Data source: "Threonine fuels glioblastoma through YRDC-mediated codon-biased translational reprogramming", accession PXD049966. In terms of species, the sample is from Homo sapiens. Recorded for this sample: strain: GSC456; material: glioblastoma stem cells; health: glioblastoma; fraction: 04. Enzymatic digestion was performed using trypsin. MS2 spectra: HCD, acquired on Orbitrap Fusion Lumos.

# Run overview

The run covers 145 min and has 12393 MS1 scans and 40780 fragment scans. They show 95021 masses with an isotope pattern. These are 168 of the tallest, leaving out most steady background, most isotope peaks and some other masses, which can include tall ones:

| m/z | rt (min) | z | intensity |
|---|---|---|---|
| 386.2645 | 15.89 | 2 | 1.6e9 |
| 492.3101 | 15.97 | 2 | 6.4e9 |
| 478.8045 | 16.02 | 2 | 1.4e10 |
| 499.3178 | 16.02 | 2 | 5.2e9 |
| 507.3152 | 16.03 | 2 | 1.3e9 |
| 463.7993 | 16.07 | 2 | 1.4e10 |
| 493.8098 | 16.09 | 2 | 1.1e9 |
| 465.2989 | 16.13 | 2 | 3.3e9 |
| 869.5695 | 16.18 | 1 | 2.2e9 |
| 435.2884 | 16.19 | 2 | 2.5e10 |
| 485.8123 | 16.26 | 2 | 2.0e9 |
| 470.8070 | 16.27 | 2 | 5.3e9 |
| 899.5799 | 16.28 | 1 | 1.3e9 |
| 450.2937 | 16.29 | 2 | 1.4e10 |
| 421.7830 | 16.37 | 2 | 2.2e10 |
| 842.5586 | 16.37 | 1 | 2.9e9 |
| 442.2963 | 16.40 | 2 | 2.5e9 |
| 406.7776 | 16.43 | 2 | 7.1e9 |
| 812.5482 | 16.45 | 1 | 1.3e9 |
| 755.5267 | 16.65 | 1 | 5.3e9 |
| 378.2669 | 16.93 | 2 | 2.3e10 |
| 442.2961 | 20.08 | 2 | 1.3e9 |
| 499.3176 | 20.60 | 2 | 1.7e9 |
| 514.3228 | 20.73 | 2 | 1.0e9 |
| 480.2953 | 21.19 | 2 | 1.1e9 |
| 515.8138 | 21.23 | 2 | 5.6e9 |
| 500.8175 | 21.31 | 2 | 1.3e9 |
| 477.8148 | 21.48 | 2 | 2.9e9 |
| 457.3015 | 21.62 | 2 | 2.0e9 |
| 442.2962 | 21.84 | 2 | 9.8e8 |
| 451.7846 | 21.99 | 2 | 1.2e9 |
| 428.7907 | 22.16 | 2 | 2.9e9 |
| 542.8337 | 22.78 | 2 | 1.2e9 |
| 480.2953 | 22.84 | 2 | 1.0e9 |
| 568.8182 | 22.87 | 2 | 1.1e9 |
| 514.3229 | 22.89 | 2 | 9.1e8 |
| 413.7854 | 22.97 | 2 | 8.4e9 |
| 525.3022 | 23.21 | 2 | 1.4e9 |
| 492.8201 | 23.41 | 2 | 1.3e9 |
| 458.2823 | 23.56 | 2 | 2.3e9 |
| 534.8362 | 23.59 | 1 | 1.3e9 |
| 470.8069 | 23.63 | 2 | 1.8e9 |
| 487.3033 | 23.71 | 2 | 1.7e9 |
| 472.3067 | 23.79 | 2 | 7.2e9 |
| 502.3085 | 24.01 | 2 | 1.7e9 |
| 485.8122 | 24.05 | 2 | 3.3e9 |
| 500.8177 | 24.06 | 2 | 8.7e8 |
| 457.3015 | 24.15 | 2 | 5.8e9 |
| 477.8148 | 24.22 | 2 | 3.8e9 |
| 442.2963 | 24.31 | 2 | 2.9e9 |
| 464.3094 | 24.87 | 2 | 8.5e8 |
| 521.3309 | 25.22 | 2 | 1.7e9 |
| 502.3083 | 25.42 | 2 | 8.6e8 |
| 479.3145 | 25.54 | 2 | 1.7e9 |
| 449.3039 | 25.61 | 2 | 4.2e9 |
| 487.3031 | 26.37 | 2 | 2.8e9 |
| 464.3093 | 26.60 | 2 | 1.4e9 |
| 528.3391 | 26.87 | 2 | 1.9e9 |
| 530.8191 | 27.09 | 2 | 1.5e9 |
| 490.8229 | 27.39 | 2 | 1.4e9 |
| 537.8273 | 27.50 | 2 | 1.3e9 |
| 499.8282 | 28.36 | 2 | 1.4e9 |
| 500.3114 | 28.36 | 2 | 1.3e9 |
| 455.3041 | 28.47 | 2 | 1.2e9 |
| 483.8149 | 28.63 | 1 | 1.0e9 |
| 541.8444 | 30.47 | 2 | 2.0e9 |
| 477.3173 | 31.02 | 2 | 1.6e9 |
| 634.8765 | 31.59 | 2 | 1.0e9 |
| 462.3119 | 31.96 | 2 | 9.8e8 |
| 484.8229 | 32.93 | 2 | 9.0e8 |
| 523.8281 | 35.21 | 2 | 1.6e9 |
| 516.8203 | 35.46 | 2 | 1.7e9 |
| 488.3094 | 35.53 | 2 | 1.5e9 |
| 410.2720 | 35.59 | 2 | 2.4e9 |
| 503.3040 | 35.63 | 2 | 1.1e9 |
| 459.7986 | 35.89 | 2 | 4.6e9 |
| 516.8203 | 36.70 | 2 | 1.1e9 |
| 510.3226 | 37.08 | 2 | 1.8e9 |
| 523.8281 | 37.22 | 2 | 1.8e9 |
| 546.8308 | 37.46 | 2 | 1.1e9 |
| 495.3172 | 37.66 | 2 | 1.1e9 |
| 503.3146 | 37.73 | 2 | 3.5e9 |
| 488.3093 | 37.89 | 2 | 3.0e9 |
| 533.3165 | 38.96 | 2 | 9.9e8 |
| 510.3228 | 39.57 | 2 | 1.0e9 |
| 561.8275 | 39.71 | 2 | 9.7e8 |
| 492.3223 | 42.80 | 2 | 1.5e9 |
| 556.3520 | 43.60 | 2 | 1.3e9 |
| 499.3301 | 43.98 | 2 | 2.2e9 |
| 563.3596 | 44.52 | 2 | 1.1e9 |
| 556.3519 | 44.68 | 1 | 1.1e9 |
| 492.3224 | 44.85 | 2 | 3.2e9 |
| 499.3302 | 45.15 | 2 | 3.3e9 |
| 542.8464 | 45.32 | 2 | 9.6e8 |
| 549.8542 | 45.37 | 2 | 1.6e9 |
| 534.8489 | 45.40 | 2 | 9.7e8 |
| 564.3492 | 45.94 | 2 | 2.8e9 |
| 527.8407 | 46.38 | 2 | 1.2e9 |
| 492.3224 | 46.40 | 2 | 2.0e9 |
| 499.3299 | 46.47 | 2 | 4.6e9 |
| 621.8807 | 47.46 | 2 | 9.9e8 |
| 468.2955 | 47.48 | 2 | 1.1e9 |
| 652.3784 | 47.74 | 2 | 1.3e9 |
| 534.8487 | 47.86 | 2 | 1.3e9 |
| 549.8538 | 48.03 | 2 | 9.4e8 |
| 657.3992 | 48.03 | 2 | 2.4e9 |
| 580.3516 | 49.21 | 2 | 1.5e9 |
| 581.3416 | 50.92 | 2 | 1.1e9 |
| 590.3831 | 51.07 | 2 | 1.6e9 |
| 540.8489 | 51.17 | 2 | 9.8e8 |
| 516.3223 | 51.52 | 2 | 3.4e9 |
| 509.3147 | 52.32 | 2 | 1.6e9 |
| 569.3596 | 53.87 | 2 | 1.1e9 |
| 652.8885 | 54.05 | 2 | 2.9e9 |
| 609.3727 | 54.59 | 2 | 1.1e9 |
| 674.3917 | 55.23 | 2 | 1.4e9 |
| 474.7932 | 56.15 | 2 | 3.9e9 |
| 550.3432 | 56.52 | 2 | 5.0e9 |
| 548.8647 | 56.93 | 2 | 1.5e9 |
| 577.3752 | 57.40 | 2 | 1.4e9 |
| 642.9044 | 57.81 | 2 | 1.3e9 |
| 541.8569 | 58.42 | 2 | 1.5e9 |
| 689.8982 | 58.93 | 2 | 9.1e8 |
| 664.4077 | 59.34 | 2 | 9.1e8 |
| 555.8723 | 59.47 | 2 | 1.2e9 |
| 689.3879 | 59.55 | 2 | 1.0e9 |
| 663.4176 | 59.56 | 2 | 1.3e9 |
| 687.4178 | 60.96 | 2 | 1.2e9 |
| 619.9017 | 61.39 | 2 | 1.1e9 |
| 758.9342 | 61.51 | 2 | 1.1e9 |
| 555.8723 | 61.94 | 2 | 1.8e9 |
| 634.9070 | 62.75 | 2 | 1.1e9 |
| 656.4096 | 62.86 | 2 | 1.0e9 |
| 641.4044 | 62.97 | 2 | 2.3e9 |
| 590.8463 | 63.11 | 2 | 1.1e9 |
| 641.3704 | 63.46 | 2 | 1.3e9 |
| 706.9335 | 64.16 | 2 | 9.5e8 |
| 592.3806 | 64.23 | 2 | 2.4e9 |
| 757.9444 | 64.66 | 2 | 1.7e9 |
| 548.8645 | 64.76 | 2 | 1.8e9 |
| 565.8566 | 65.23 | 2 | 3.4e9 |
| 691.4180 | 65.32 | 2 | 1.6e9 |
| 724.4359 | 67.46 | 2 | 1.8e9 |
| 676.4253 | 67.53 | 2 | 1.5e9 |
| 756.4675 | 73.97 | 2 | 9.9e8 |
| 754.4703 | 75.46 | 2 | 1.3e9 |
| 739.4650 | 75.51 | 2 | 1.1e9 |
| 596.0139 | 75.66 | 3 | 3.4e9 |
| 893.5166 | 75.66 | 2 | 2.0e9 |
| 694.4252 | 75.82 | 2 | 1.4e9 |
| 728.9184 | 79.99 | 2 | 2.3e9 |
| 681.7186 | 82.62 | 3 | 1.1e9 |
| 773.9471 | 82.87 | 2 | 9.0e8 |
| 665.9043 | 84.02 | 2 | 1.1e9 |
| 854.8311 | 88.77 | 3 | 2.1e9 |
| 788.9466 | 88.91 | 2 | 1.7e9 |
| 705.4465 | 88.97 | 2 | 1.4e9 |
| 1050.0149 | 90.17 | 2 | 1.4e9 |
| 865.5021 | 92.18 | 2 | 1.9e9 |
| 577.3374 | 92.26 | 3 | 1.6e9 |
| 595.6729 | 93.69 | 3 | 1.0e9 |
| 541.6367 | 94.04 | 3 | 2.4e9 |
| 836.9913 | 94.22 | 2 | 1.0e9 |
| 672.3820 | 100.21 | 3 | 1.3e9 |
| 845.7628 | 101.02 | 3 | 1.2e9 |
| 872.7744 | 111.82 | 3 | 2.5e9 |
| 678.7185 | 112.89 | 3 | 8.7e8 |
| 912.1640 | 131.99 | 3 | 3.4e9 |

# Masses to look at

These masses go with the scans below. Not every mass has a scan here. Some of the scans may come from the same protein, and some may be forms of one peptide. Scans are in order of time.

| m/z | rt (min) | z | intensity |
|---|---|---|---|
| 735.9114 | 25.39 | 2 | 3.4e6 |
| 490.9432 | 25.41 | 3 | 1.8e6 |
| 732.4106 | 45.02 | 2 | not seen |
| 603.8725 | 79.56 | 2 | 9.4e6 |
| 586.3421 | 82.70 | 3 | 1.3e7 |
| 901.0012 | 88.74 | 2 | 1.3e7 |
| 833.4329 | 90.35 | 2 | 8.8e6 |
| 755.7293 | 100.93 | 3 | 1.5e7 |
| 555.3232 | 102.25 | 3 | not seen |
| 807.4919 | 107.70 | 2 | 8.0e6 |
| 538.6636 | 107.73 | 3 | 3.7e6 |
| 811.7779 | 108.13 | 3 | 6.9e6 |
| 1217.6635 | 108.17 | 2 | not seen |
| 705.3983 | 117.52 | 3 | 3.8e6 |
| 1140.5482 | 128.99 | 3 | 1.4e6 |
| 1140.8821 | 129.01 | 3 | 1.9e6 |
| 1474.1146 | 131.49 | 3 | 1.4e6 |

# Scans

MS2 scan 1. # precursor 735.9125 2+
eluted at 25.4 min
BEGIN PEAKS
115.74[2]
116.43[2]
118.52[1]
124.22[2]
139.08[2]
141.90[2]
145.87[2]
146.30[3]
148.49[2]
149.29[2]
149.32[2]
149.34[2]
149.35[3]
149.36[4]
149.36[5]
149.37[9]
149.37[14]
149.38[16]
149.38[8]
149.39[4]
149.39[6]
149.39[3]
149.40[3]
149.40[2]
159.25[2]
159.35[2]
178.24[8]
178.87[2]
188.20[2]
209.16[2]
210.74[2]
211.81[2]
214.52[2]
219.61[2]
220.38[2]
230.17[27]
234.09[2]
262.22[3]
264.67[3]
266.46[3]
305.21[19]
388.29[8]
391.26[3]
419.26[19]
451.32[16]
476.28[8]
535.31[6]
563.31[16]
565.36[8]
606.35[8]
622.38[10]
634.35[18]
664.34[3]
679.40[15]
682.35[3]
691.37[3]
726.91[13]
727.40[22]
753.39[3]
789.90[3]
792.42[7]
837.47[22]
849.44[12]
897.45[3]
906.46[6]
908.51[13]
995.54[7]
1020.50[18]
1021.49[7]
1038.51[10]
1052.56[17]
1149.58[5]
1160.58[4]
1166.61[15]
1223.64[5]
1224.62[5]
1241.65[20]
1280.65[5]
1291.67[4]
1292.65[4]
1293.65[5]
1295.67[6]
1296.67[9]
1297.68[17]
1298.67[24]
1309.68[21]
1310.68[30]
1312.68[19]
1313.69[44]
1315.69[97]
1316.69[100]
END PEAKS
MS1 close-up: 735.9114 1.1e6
Explained peaks: 451.32: y1 +K[TMTpro], 565.36: y2 +N, 622.38: y3 +G, 679.40: y4 +G, 837.47: y6 +TG, 908.51: y7 +A, 995.54: y8 +S, 1052.56: y9 +G, 419.26: b1 +[TMTpro]-N, 476.28: b2 +G, 563.31: b3 +S, 634.35: b4 +A, 792.42: b6 +TG, 849.44: b7 +G, 906.46: b8 +G, 1020.50: b9 +N, 391.26: a1, 535.31: a3, 606.35: a4, 726.91: prec-H2O(2+), 727.40: prec-NH3(2+), 305.21: cleaved tag
Leading candidate: [TMTpro]-NGSATGGGNK[TMTpro], 0.99
Source protein: Origin recognition complex subunit 2 (ORC2, Q13416)

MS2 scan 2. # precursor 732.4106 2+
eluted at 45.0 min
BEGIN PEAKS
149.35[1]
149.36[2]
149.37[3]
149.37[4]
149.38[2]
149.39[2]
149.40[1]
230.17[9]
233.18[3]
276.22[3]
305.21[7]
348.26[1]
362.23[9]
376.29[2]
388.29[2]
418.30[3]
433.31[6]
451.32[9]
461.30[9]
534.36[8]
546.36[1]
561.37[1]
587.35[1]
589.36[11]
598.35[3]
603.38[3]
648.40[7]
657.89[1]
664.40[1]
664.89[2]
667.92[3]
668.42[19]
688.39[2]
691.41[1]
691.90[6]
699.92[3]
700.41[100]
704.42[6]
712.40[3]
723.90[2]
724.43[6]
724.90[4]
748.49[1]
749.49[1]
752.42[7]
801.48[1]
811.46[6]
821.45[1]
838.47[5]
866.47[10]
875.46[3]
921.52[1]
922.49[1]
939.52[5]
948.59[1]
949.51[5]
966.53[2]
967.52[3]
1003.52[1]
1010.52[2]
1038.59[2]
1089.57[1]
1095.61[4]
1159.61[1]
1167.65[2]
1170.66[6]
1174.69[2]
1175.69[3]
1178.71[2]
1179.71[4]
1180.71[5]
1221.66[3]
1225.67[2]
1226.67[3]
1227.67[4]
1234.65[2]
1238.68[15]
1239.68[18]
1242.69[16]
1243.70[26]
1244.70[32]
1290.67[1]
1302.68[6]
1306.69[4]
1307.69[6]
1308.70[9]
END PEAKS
Explained peaks: 451.32: y1 +K[TMTpro], 598.35: y2 +M[Oxidation], 712.40: y3 +N, 875.46: y4 +Y, 1003.52: y5 +Q, 362.23: b1 +[TMTpro]-G, 461.30: b2 +V, 589.36: b3 +Q, 752.42: b4 +Y, 866.47: b5 +N, 534.36: y2-CH4SO, 648.40: y3-CH4SO, 811.46: y4-CH4SO, 939.52: y5-CH4SO, 1038.59: y6-CH4SO, 949.51: b6-CH4SO, 433.31: a2, 561.37: a3, 724.43: a4, 838.47: a5, 700.41: prec-CH4SO(2+), 723.90: prec-NH3(2+), 305.21: cleaved tag
Leading candidate: [TMTpro]-GVQYNM[Oxidation]K[TMTpro], 0.90
Source protein: Rab-like protein 6 (RABL6, Q3YEC7)

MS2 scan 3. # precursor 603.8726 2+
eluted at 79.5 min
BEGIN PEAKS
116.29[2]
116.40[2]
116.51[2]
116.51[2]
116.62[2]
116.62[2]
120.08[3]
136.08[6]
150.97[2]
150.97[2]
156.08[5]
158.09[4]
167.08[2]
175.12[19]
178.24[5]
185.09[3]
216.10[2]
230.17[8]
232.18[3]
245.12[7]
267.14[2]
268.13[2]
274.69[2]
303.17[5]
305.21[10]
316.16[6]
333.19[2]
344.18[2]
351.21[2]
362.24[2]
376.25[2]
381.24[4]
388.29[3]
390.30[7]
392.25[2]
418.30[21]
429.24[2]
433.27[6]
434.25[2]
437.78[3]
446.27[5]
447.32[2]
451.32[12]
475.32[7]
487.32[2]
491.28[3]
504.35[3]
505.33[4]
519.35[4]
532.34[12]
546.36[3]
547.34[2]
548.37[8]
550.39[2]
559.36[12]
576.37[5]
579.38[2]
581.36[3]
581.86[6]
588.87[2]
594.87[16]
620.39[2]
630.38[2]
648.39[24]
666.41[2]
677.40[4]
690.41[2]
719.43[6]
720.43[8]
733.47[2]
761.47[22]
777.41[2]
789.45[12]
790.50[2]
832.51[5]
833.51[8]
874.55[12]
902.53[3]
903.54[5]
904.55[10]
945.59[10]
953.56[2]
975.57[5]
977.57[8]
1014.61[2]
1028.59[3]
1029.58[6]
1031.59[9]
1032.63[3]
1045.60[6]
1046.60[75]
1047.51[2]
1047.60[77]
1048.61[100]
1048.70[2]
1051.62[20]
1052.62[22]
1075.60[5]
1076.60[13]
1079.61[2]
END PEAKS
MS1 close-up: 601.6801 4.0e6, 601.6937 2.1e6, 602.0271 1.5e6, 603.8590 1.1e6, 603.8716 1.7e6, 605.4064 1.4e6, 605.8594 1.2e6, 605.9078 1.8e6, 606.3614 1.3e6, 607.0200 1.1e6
Explained peaks: 175.12: y1 +R, 333.19: y3 +AS, 446.27: y4 +I, 559.36: y5 +I, 789.45: y7 +TE, 418.30: b1 +[TMTpro]-L, 519.35: b2 +T, 648.39: b3 +E, 761.47: b4 +I, 874.55: b5 +I, 945.59: b6 +A, 1032.63: b7 +S, 158.09: y1-NH3, 245.12: y2-NH3, 316.16: y3-NH3, 429.24: y4-NH3, 630.38: b3-H2O, 1014.61: b7-H2O, 390.30: a1, 620.39: a3, 733.47: a4, 594.87: prec-H2O(2+), 344.18: TEI internal, 305.21: cleaved tag
Leading candidate: [TMTpro]-LTEIIASR, 0.99
Source protein: Annexin A5 (ANXA5, P08758)

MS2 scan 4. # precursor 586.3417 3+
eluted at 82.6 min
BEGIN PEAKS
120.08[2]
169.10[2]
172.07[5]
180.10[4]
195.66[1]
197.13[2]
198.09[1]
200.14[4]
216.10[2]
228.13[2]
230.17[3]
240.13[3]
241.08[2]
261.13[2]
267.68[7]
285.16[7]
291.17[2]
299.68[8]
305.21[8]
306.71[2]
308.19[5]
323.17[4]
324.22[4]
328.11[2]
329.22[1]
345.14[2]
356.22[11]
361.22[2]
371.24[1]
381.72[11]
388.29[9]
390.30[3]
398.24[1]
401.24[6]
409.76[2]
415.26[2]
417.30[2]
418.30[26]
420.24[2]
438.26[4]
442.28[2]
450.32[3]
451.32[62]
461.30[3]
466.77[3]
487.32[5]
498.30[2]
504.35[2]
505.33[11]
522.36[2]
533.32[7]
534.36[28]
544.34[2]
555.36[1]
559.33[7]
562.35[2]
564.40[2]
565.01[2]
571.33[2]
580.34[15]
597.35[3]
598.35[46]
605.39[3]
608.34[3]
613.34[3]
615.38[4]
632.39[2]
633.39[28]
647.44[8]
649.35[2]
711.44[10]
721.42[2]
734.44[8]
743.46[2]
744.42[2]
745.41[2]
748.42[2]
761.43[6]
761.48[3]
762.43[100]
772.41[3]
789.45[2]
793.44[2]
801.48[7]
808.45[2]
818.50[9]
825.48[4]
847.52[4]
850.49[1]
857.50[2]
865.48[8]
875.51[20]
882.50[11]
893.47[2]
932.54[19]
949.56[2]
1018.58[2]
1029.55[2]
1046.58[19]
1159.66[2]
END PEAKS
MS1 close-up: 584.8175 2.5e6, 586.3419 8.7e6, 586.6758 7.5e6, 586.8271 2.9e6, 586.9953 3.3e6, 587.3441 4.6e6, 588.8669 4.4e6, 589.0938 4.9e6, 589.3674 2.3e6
Explained peaks: 451.32: y1 +K[TMTpro], 598.35: y2 +M[Oxidation], 299.68: y2(2+), 711.44: y3 +L, 356.22: y3(2+), 825.48: y4 +N, 882.50: y5 +G, 498.30: y6(2+) +I, 418.30: b1 +[TMTpro]-I, 505.33: b2 +S, 633.39: b3 +Q, 762.43: b4 +E, 875.51: b5 +I, 932.54: b6 +G, 1046.58: b7 +N, 1159.66: b8 +L, 534.36: y2-CH4SO, 267.68: y2-CH4SO(2+), 291.17: y2-NH3(2+), 647.44: y3-CH4SO, 324.22: y3-CH4SO(2+), 761.48: y4-CH4SO, 808.45: y4-NH3, 818.50: y5-CH4SO, 865.48: y5-NH3, 487.32: b2-H2O, 615.38: b3-H2O, 744.42: b4-H2O, 745.41: b4-NH3, 857.50: b5-H2O, 1029.55: b7-NH3, 390.30: a1, 605.39: a3, 734.44: a4, 847.52: a5, 1018.58: a7, 565.01: prec-CH4SO(3+), 580.34: prec-H2O(3+), 172.07: GN internal, 198.09: SQ-H2O internal, 200.14: NL-CO internal, 216.10: SQ internal, 228.13: NL internal, 261.13: LM[Oxidation] internal, 285.16: IGN internal, 345.14: SQE internal, 398.24: IGNL internal, 305.21: cleaved tag
Leading candidate: [TMTpro]-ISQEIGNLM[Oxidation]K[TMTpro], 0.99
Source protein: Prolyl 3-hydroxylase 1 (P3H1, Q32P28)

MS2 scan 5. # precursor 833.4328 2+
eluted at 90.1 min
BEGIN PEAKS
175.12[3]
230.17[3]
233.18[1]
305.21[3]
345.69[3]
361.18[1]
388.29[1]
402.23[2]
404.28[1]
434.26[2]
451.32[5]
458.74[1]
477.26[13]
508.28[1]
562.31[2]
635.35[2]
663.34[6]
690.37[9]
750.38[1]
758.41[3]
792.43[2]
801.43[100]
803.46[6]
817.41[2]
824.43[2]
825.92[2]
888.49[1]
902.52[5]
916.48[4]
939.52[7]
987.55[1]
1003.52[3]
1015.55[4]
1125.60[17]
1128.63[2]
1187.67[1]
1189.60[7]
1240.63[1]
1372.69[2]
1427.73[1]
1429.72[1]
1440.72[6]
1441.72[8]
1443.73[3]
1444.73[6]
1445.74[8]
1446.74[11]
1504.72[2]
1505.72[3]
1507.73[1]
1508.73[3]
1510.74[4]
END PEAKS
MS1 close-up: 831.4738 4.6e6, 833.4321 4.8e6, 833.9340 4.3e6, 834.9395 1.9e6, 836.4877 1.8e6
Explained peaks: 175.12: y1 +R, 750.38: y6, 1003.52: y9 +PGV, 1189.60: y10 +W, 477.26: b2 +[TMTpro]-GD, 663.34: b3 +W, 817.41: b5 +PG, 916.48: b6 +V, 1015.55: b7 +V, 1128.63: b8 +L, 939.52: y9-CH4SO, 1125.60: y10-CH4SO, 1240.63: y11-CH4SO, 635.35: a3, 888.49: a6, 987.55: a7, 801.43: prec-CH4SO(2+), 824.43: prec-H2O(2+), 305.21: cleaved tag
Leading candidate: [TMTpro]-GDWPGVVLSM[Oxidation]ER, 0.99
Source protein: Prolyl 3-hydroxylase 1 (P3H1, Q32P28)

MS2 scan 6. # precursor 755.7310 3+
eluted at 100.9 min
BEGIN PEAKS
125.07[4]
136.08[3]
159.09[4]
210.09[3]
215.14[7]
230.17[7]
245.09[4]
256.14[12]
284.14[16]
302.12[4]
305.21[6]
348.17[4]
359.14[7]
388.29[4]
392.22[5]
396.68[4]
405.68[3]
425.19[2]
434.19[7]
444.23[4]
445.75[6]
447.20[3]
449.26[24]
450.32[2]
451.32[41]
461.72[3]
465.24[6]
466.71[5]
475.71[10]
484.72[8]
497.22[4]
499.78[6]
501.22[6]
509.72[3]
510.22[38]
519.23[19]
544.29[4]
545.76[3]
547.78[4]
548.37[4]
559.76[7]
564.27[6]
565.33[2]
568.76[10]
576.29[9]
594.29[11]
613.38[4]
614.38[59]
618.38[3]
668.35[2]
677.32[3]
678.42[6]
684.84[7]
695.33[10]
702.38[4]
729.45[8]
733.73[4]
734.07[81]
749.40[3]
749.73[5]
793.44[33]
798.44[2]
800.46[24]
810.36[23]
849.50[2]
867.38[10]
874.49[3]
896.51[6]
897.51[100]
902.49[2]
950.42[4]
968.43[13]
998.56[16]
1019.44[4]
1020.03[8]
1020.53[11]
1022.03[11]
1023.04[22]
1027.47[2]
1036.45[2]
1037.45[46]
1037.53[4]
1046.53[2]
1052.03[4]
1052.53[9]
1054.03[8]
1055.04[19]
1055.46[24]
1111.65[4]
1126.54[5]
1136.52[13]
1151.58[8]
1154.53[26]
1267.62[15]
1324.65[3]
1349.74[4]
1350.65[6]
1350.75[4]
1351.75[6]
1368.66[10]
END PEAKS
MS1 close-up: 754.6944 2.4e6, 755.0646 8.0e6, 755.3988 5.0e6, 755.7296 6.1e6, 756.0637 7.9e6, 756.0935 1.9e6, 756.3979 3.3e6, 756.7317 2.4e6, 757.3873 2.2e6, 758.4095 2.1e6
Explained peaks: 451.32: y1 +K[TMTpro], 614.38: y2 +Y, 800.46: y3 +W, 897.51: y4 +P, 449.26: y4(2+), 998.56: y5 +T, 499.78: y5(2+), 1111.65: y6 +L, 465.24: b1 +[TMTpro]-C[Carbamidomethyl], 594.29: b2 +E, 695.33: b3 +T, 810.36: b4 +D, 867.38: b5 +G, 968.43: b6 +T, 1055.46: b7 +S, 1154.53: b8 +V, 1267.62: b9 +L, 1368.66: b10 +T, 392.22: y3-NH3(2+), 677.32: b3-H2O, 950.42: b6-H2O, 1037.45: b7-H2O, 1136.52: b8-H2O, 1350.65: b10-H2O, 1027.47: a7, 1126.54: a8, 749.73: prec-H2O(3+), 215.14: LT internal, 256.14: PW-CO internal, 284.14: PW internal, 447.20: PWY internal, 136.08: imm. Y, 159.09: imm. W, 305.21: cleaved tag
Leading candidate: [TMTpro]-C[Carbamidomethyl]ETDGTSVLTPWYK[TMTpro], 0.99
Source protein: Nuclear cap-binding protein subunit 1 (NCBP1, Q09161)

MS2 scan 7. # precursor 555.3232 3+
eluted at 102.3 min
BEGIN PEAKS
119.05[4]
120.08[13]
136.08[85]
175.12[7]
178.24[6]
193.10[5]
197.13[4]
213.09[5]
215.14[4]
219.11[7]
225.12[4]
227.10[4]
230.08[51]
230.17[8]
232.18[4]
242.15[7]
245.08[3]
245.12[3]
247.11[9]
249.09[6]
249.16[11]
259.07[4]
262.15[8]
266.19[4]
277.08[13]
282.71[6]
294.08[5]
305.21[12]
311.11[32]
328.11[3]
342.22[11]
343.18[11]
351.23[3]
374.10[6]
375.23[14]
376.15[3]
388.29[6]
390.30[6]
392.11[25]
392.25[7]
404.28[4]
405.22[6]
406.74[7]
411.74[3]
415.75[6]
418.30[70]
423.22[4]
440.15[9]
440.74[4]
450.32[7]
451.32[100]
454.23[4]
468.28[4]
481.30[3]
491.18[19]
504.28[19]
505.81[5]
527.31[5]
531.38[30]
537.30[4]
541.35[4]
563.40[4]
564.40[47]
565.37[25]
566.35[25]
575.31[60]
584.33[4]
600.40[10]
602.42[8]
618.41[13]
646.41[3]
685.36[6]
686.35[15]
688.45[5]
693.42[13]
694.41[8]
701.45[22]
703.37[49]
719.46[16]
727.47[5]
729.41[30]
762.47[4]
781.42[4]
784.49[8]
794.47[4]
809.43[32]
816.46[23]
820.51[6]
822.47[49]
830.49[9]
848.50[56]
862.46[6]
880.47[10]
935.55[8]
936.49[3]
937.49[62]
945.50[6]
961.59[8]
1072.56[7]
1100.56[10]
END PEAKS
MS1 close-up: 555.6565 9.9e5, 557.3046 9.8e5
Explained peaks: 175.12: y1 +R, 262.15: y2 +S, 375.23: y3 +L, 504.28: y4 +E, 575.31: y5 +A, 703.37: y6 +Q, 816.46: y7 +L, 945.50: y8 +E, 418.30: b1 +[TMTpro]-L, 531.38: b2 +L, 618.41: b3 +S, 719.46: b4 +T, 848.50: b5 +E, 961.59: b6 +L, 245.12: y2-NH3, 685.36: y6-H2O, 686.35: y6-NH3, 343.18: y6-H2O(2+), 600.40: b3-H2O, 701.45: b4-H2O, 830.49: b5-H2O, 390.30: a1, 820.51: a5, 305.21: cleaved tag
Leading candidate: [TMTpro]-LLSTELQAELSR, 0.99
Source protein: Protein canopy homolog 4 (CNPY4, Q8N129)

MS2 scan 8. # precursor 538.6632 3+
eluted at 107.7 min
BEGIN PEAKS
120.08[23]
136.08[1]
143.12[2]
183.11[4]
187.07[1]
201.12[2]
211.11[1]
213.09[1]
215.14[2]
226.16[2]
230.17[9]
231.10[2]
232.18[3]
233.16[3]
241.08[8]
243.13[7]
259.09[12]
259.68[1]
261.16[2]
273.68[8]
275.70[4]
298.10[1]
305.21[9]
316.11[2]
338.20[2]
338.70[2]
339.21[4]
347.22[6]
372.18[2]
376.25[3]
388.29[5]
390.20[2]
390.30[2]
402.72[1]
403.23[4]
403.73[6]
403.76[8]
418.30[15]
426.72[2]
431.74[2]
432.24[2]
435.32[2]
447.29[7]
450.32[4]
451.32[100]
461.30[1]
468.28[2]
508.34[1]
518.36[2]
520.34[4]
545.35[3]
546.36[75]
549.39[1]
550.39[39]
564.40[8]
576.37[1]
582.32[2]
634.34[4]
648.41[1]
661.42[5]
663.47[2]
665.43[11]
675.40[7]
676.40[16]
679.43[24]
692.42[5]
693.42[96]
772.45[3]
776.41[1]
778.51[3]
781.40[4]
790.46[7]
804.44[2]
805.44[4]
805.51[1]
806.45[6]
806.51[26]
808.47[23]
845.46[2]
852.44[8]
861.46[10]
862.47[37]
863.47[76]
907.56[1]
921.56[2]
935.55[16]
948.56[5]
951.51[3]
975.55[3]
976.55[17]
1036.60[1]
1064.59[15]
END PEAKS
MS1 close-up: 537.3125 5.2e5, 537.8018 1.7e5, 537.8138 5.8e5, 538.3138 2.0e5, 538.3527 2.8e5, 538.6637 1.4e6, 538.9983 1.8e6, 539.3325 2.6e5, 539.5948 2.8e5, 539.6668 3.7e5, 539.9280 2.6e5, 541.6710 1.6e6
Explained peaks: 451.32: y1 +K[TMTpro], 226.16: y1(2+), 564.40: y2 +L, 663.47: y3 +V, 634.34: b3 +[TMTpro]-DVD, 781.40: b4 +F, 852.44: b5 +A, 951.51: b6 +V, 120.08: imm. F, 305.21: cleaved tag
Leading candidate: [TMTpro]-DVDFAVVLK[TMTpro], 0.95
Source protein: Rhophilin-2 (RHPN2, Q8IUC4)

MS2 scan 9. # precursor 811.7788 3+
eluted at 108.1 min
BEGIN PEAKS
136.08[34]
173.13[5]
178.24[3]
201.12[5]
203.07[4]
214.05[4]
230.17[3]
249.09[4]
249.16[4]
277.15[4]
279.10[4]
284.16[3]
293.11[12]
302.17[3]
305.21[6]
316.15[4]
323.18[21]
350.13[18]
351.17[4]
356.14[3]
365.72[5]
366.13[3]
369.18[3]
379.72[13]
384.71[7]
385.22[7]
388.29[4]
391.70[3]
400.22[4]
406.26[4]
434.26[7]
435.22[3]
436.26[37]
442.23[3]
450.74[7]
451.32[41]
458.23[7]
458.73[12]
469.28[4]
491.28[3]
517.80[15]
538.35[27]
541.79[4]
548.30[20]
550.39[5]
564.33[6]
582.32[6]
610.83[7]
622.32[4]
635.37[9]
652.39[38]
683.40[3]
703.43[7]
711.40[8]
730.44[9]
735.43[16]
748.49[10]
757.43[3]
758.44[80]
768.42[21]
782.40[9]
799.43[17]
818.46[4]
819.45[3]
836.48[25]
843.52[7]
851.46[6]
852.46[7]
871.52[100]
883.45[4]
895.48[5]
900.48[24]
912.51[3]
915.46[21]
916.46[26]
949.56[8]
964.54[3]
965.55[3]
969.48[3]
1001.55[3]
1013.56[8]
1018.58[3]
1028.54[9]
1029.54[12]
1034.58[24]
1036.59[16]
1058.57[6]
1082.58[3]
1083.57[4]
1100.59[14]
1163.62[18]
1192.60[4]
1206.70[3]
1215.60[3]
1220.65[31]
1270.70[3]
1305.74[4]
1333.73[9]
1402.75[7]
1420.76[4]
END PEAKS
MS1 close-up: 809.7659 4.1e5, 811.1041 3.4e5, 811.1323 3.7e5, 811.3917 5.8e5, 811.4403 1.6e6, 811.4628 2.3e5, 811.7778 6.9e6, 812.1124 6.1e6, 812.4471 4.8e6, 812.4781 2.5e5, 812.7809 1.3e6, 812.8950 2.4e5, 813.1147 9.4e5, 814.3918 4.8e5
Explained peaks: 451.32: y1 +K[TMTpro], 538.35: y2 +S, 652.39: y3 +N, 799.43: y4 +M[Oxidation], 400.22: y4(2+), 900.48: y5 +T, 450.74: y5(2+), 1013.56: y6 +L, 1100.59: y7 +S, 1270.70: y9 +GI, 434.26: b1 +[TMTpro]-E, 491.28: b2 +G, 548.30: b3 +G, 758.44: b5 +PL, 871.52: b6 +L, 1034.58: b7 +Y, 1163.62: b8 +E, 1220.65: b9 +G, 1333.73: b10 +I, 1420.76: b11 +S, 635.37: y3-NH3, 735.43: y4-CH4SO, 782.40: y4-NH3, 391.70: y4-NH3(2+), 836.48: y5-CH4SO, 883.45: y5-NH3, 442.23: y5-NH3(2+), 949.56: y6-CH4SO, 1036.59: y7-CH4SO, 1082.58: y7-H2O, 1083.57: y7-NH3, 541.79: y7-H2O(2+), 1206.70: y9-CH4SO, 1402.75: b11-H2O, 406.26: a1, 730.44: a5, 843.52: a6, 1305.74: a10, 173.13: IS-CO internal, 201.12: IS internal, 249.09: TM[Oxidation] internal, 249.16: LY-CO internal, 277.15: LY internal, 284.16: SLT-H2O internal, 293.11: YE internal, 302.17: SLT internal, 350.13: YEG internal, 136.08: imm. Y, 305.21: cleaved tag
Leading candidate: [TMTpro]-EGGPLLYEGISLTM[Oxidation]NSK[TMTpro], 0.99
Source protein: Prolyl 3-hydroxylase 1 (P3H1, Q32P28)

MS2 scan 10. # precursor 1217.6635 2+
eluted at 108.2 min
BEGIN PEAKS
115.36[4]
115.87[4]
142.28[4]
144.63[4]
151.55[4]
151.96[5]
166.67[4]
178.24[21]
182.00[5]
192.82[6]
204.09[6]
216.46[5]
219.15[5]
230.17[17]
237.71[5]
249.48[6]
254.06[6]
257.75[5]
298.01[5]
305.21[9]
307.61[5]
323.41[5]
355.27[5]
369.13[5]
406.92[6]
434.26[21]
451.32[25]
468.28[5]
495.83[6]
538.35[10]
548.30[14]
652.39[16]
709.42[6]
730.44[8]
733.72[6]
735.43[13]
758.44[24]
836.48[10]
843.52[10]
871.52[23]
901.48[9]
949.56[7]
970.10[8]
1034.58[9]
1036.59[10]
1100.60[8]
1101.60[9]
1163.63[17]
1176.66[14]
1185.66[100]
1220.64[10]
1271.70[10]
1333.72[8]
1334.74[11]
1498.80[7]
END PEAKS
Explained peaks: 451.32: y1 +K[TMTpro], 538.35: y2 +S, 652.39: y3 +N, 1100.60: y7, 434.26: b1 +[TMTpro]-E, 548.30: b3 +GG, 758.44: b5 +PL, 871.52: b6 +L, 1034.58: b7 +Y, 1163.63: b8 +E, 1220.64: b9 +G, 735.43: y4-CH4SO, 836.48: y5-CH4SO, 949.56: y6-CH4SO, 1036.59: y7-CH4SO, 1498.80: y11-CH4SO, 730.44: a5, 843.52: a6, 305.21: cleaved tag, 1101.60: y7+i
Leading candidate: [TMTpro]-EGGPLLYEGISLTM[Oxidation]NSK[TMTpro] picked at isotope +1, 0.99
Source protein: Prolyl 3-hydroxylase 1 (P3H1, Q32P28)

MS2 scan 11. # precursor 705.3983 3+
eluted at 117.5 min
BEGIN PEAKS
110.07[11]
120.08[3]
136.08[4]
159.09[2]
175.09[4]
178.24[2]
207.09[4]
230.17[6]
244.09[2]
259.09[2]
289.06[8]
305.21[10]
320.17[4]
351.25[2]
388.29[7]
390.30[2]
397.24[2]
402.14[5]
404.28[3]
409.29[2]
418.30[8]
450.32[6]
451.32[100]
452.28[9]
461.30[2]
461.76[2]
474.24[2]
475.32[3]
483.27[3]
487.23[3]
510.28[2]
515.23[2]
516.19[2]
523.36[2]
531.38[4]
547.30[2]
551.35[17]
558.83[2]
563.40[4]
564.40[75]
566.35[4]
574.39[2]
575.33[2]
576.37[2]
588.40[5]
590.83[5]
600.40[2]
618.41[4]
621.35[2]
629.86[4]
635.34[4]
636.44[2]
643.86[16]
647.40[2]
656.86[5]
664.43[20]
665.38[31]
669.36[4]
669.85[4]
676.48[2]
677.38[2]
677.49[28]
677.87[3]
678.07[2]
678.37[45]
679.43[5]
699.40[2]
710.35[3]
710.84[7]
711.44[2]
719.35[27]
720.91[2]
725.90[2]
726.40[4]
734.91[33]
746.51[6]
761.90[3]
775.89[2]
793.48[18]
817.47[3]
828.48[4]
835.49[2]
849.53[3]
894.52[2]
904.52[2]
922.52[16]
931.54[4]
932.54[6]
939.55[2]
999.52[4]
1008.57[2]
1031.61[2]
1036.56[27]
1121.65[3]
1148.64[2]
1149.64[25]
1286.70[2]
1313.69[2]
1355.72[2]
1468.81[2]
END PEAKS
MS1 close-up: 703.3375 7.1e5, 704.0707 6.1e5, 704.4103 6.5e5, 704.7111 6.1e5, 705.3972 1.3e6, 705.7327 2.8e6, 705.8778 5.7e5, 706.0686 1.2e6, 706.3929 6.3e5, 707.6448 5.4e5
Explained peaks: 451.32: y1 +K[TMTpro], 564.40: y2 +I, 677.49: y3 +I, 828.48: y4 +C[Trioxidation], 483.27: y5(2+) +H, 452.28: b1 +[TMTpro]-F, 551.35: b2 +V, 664.43: b3 +I, 793.48: b4 +E, 922.52: b5 +E, 1036.56: b6 +N, 1149.64: b7 +L, 1286.70: b8 +H, 643.86: b8(2+), 719.35: b9(2+) +C[Trioxidation], 775.89: b10(2+) +I, 635.34: b8-NH3(2+), 710.35: b9-H2O(2+), 710.84: b9-NH3(2+), 523.36: a2, 636.44: a3, 894.52: a5, 1008.57: a6, 1121.65: a7, 699.40: prec-H2O(3+), 244.09: EN internal, 259.09: EE internal, 289.06: HC[Trioxidation] internal, 402.14: LHC[Trioxidation] internal, 515.23: LHC[Trioxidation]I internal, 516.19: NLHC[Trioxidation] internal, 110.07: imm. H, 120.08: imm. F, 305.21: cleaved tag
Leading candidate: [TMTpro]-FVIEENLHC[Trioxidation]IIK[TMTpro], 0.90
Source protein: Nuclear cap-binding protein subunit 1 (NCBP1, Q09161)

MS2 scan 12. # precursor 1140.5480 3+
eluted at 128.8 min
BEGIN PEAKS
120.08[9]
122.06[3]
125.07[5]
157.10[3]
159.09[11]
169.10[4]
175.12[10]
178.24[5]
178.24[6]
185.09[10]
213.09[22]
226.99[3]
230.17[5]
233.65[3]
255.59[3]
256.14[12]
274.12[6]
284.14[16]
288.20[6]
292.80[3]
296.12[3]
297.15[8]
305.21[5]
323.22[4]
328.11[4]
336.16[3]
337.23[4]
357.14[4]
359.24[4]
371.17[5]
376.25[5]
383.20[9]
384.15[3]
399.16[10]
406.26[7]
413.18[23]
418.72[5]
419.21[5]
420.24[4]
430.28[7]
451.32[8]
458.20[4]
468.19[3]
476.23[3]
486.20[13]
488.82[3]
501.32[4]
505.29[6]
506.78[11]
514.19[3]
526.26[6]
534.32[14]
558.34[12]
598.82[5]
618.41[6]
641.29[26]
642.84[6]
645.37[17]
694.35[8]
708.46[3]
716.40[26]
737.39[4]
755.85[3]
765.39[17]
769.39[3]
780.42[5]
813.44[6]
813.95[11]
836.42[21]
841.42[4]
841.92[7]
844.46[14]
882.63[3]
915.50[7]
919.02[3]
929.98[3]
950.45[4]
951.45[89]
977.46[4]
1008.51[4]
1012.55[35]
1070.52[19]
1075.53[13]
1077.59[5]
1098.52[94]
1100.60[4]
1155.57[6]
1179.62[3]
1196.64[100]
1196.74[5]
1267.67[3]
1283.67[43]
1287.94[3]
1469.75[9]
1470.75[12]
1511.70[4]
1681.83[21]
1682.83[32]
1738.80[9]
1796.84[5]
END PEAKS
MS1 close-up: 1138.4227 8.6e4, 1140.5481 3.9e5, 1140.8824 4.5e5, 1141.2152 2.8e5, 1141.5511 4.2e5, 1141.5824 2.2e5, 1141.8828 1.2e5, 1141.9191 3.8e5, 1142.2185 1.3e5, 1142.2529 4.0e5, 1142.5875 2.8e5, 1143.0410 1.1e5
Explained peaks: 175.12: y1 +R, 288.20: y2 +L, 359.24: y3 +A, 430.28: y4 +A, 501.32: y5 +A, 558.34: y6 +G, 645.37: y7 +S, 716.40: y8 +A, 844.46: y9 +Q, 915.50: y10 +A, 1012.55: y11 +P, 506.78: y11(2+), 1196.64: y13 +PS, 598.82: y13(2+), 1283.67: y14 +S, 1469.75: y15 +W, 1681.83: y17 +PD, 841.42: y17(2+), 406.26: b1 +[TMTpro]-T, 534.32: b2 +Q, 694.35: b3 +C[Carbamidomethyl], 765.39: b4 +A, 836.42: b5 +A, 951.45: b6 +D, 1098.52: b7 +F, 1738.80: b12, 737.39: a4, 1070.52: a7, 157.10: SP-CO internal, 169.10: PA internal, 185.09: SP internal, 213.09: DP internal, 256.14: PW-CO internal, 274.12: WS internal, 284.14: PW internal, 297.15: PAQ internal, 328.11: DPD internal, 371.17: WSP internal, 399.16: PDW internal, 413.18: PWE internal, 458.20: WSPS internal, 486.20: PDWS internal, 514.19: DPDW internal, 526.26: PWEL internal, 641.29: PWELD internal, 120.08: imm. F, 159.09: imm. W, 305.21: cleaved tag, 841.92: y17(2+)+i, 1470.75: y15+i, 1682.83: y17+i
Leading candidate: [TMTpro]-TQC[Carbamidomethyl]AADFPWELDPDWSPSPAQASGAAALR, 0.99
Source protein: Prolyl 3-hydroxylase 1 (P3H1, Q32P28)

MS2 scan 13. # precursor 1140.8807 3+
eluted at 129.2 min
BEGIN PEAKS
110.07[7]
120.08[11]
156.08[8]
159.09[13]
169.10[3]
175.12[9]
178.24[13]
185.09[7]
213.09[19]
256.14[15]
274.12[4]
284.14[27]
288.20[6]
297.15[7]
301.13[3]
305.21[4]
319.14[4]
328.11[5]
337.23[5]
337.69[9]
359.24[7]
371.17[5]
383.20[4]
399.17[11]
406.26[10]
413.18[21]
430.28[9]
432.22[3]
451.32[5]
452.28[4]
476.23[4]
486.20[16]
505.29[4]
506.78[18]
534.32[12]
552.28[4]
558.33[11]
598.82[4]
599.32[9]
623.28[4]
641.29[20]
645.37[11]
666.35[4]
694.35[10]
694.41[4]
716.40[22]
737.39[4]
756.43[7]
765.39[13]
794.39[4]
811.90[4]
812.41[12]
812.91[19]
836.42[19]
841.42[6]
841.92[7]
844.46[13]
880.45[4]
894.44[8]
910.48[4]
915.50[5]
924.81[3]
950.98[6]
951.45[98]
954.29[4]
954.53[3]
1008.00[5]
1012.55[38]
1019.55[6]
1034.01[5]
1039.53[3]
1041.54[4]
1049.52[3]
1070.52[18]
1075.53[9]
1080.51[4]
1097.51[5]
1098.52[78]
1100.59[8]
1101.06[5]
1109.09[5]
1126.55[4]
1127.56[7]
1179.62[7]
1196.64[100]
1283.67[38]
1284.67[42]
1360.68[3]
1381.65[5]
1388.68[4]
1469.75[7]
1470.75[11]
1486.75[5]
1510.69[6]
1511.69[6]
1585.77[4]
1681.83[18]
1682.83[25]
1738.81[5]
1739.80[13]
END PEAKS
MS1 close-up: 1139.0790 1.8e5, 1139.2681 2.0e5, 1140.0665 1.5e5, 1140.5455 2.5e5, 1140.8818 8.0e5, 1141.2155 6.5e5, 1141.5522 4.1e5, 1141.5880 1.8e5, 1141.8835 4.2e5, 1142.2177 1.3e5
Explained peaks: 175.12: y1 +R, 288.20: y2 +L, 359.24: y3 +A, 430.28: y4 +A, 558.33: y6 +GA, 645.37: y7 +S, 716.40: y8 +A, 844.46: y9 +Q, 915.50: y10 +A, 1012.55: y11 +P, 506.78: y11(2+), 1196.64: y13 +PS, 598.82: y13(2+), 1283.67: y14 +S, 1469.75: y15 +W, 1681.83: y17 +PD, 841.42: y17(2+), 406.26: b1 +[TMTpro]-T, 534.32: b2 +Q, 694.35: b3 +C[Carbamidomethyl], 765.39: b4 +A, 836.42: b5 +A, 951.45: b6 +D, 1098.52: b7 +F, 1381.65: b9 +PW, 1510.69: b10 +E, 1738.81: b12 +LD, 1080.51: b7-H2O, 666.35: a3, 737.39: a4, 1070.52: a7, 169.10: PA internal, 185.09: SP internal, 213.09: DP internal, 256.14: PW-CO internal, 274.12: WS internal, 284.14: PW internal, 297.15: PAQ internal, 328.11: DPD internal, 371.17: WSP internal, 399.17: PDW internal, 413.18: PWE internal, 486.20: PDWS internal, 552.28: PSPAQA internal, 641.29: PWELD internal, 120.08: imm. F, 159.09: imm. W, 305.21: cleaved tag, 599.32: y13(2+)+i, 841.92: y17(2+)+i, 1284.67: y14+i, 1470.75: y15+i, 1511.69: b10+i, 1682.83: y17+i, 1739.80: b12+i
Leading candidate: [TMTpro]-TQC[Carbamidomethyl]AADFPWELDPDWSPSPAQASGAAALR picked at isotope +1, 0.99
Source protein: Prolyl 3-hydroxylase 1 (P3H1, Q32P28)

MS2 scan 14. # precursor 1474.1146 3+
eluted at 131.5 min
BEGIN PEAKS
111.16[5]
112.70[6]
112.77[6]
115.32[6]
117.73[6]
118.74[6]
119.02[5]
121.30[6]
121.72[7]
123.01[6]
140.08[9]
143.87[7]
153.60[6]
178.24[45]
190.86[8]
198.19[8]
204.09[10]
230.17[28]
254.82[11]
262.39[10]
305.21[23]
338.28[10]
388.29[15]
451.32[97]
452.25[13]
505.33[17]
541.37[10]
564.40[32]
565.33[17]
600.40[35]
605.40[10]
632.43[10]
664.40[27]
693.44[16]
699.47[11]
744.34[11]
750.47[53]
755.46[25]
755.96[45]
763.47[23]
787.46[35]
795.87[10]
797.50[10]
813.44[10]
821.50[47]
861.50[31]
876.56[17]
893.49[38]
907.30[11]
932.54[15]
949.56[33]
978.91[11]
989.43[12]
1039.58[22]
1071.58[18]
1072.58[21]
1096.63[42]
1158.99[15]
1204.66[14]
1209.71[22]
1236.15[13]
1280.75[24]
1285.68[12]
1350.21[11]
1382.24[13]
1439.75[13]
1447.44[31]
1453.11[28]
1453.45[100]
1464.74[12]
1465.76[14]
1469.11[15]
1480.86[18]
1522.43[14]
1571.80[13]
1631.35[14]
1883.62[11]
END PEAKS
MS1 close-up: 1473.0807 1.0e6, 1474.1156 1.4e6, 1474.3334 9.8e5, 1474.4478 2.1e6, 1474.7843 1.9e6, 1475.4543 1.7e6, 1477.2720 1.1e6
Explained peaks: 451.32: y1 +K[TMTpro], 564.40: y2 +L, 693.44: y3 +E, 750.47: y4 +G, 821.50: y5 +A, 949.56: y6 +Q, 1096.63: y7 +F, 1209.71: y8 +L, 1280.75: y9 +A, 452.25: b1 +[TMTpro]-M[Oxidation], 565.33: b2 +L, 664.40: b3 +V, 763.47: b4 +V, 876.56: b5 +L, 787.46: b11(2+), 893.49: b13(2+) +PD, 1071.58: b17(2+), 932.54: y6-NH3, 600.40: b3-CH4SO, 699.47: b4-CH4SO, 305.21: cleaved tag
Leading candidate: [TMTpro]-M[Oxidation]LVVLLQANRDPDAGIDEAQVEQDAQALFQAGELK[TMTpro], 0.99
Source protein: Annexin A5 (ANXA5, P08758)

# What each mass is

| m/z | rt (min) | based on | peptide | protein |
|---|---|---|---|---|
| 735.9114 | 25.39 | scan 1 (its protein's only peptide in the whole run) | [TMTpro]-NGSATGGGNK[TMTpro] | ORC2 (rests on one peptide) |
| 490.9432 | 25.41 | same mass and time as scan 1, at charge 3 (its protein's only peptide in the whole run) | [TMTpro]-NGSATGGGNK[TMTpro] | ORC2 (rests on one peptide) |
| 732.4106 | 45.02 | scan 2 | [TMTpro]-GVQYNM[Oxidation]K[TMTpro] | RABL6 |
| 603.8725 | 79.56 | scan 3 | [TMTpro]-LTEIIASR | ANXA5 |
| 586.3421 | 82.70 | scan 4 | [TMTpro]-ISQEIGNLM[Oxidation]K[TMTpro] | P3H1 |
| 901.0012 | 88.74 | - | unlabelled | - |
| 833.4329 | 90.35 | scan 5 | [TMTpro]-GDWPGVVLSM[Oxidation]ER | P3H1 |
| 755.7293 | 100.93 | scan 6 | [TMTpro]-C[Carbamidomethyl]ETDGTSVLTPWYK[TMTpro] | NCBP1 |
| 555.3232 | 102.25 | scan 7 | [TMTpro]-LLSTELQAELSR | CNPY4 |
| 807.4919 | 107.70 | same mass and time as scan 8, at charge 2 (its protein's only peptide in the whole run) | [TMTpro]-DVDFAVVLK[TMTpro] | RHPN2 (rests on one peptide) |
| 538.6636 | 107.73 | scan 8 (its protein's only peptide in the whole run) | [TMTpro]-DVDFAVVLK[TMTpro] | RHPN2 (rests on one peptide) |
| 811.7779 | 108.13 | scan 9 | [TMTpro]-EGGPLLYEGISLTM[Oxidation]NSK[TMTpro] | P3H1 |
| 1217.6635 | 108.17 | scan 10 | [TMTpro]-EGGPLLYEGISLTM[Oxidation]NSK[TMTpro] picked at isotope +1 | P3H1 |
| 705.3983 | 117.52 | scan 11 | [TMTpro]-FVIEENLHC[Trioxidation]IIK[TMTpro] | NCBP1 |
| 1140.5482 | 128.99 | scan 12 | [TMTpro]-TQC[Carbamidomethyl]AADFPWELDPDWSPSPAQASGAAALR | P3H1 |
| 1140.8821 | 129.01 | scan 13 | [TMTpro]-TQC[Carbamidomethyl]AADFPWELDPDWSPSPAQASGAAALR picked at isotope +1 | P3H1 |
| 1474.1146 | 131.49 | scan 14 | [TMTpro]-M[Oxidation]LVVLLQANRDPDAGIDEAQVEQDAQALFQAGELK[TMTpro] | ANXA5 |

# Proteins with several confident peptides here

- Scans 3 and 14: 2 peptides of Annexin A5 (ANXA5, P08758). These scans cover residues 110-117 and 152-186 of its 320 residues.
- Scans 4, 5, 9, 10, 12 and 13: 4 peptides of Prolyl 3-hydroxylase 1 (P3H1, Q32P28). These scans cover residues 49-60, 77-105, 417-426 and 448-464 of its 736 residues.
- Scans 6 and 11: 2 peptides of Nuclear cap-binding protein subunit 1 (NCBP1, Q09161). These scans cover residues 312-323 and 728-741 of its 790 residues.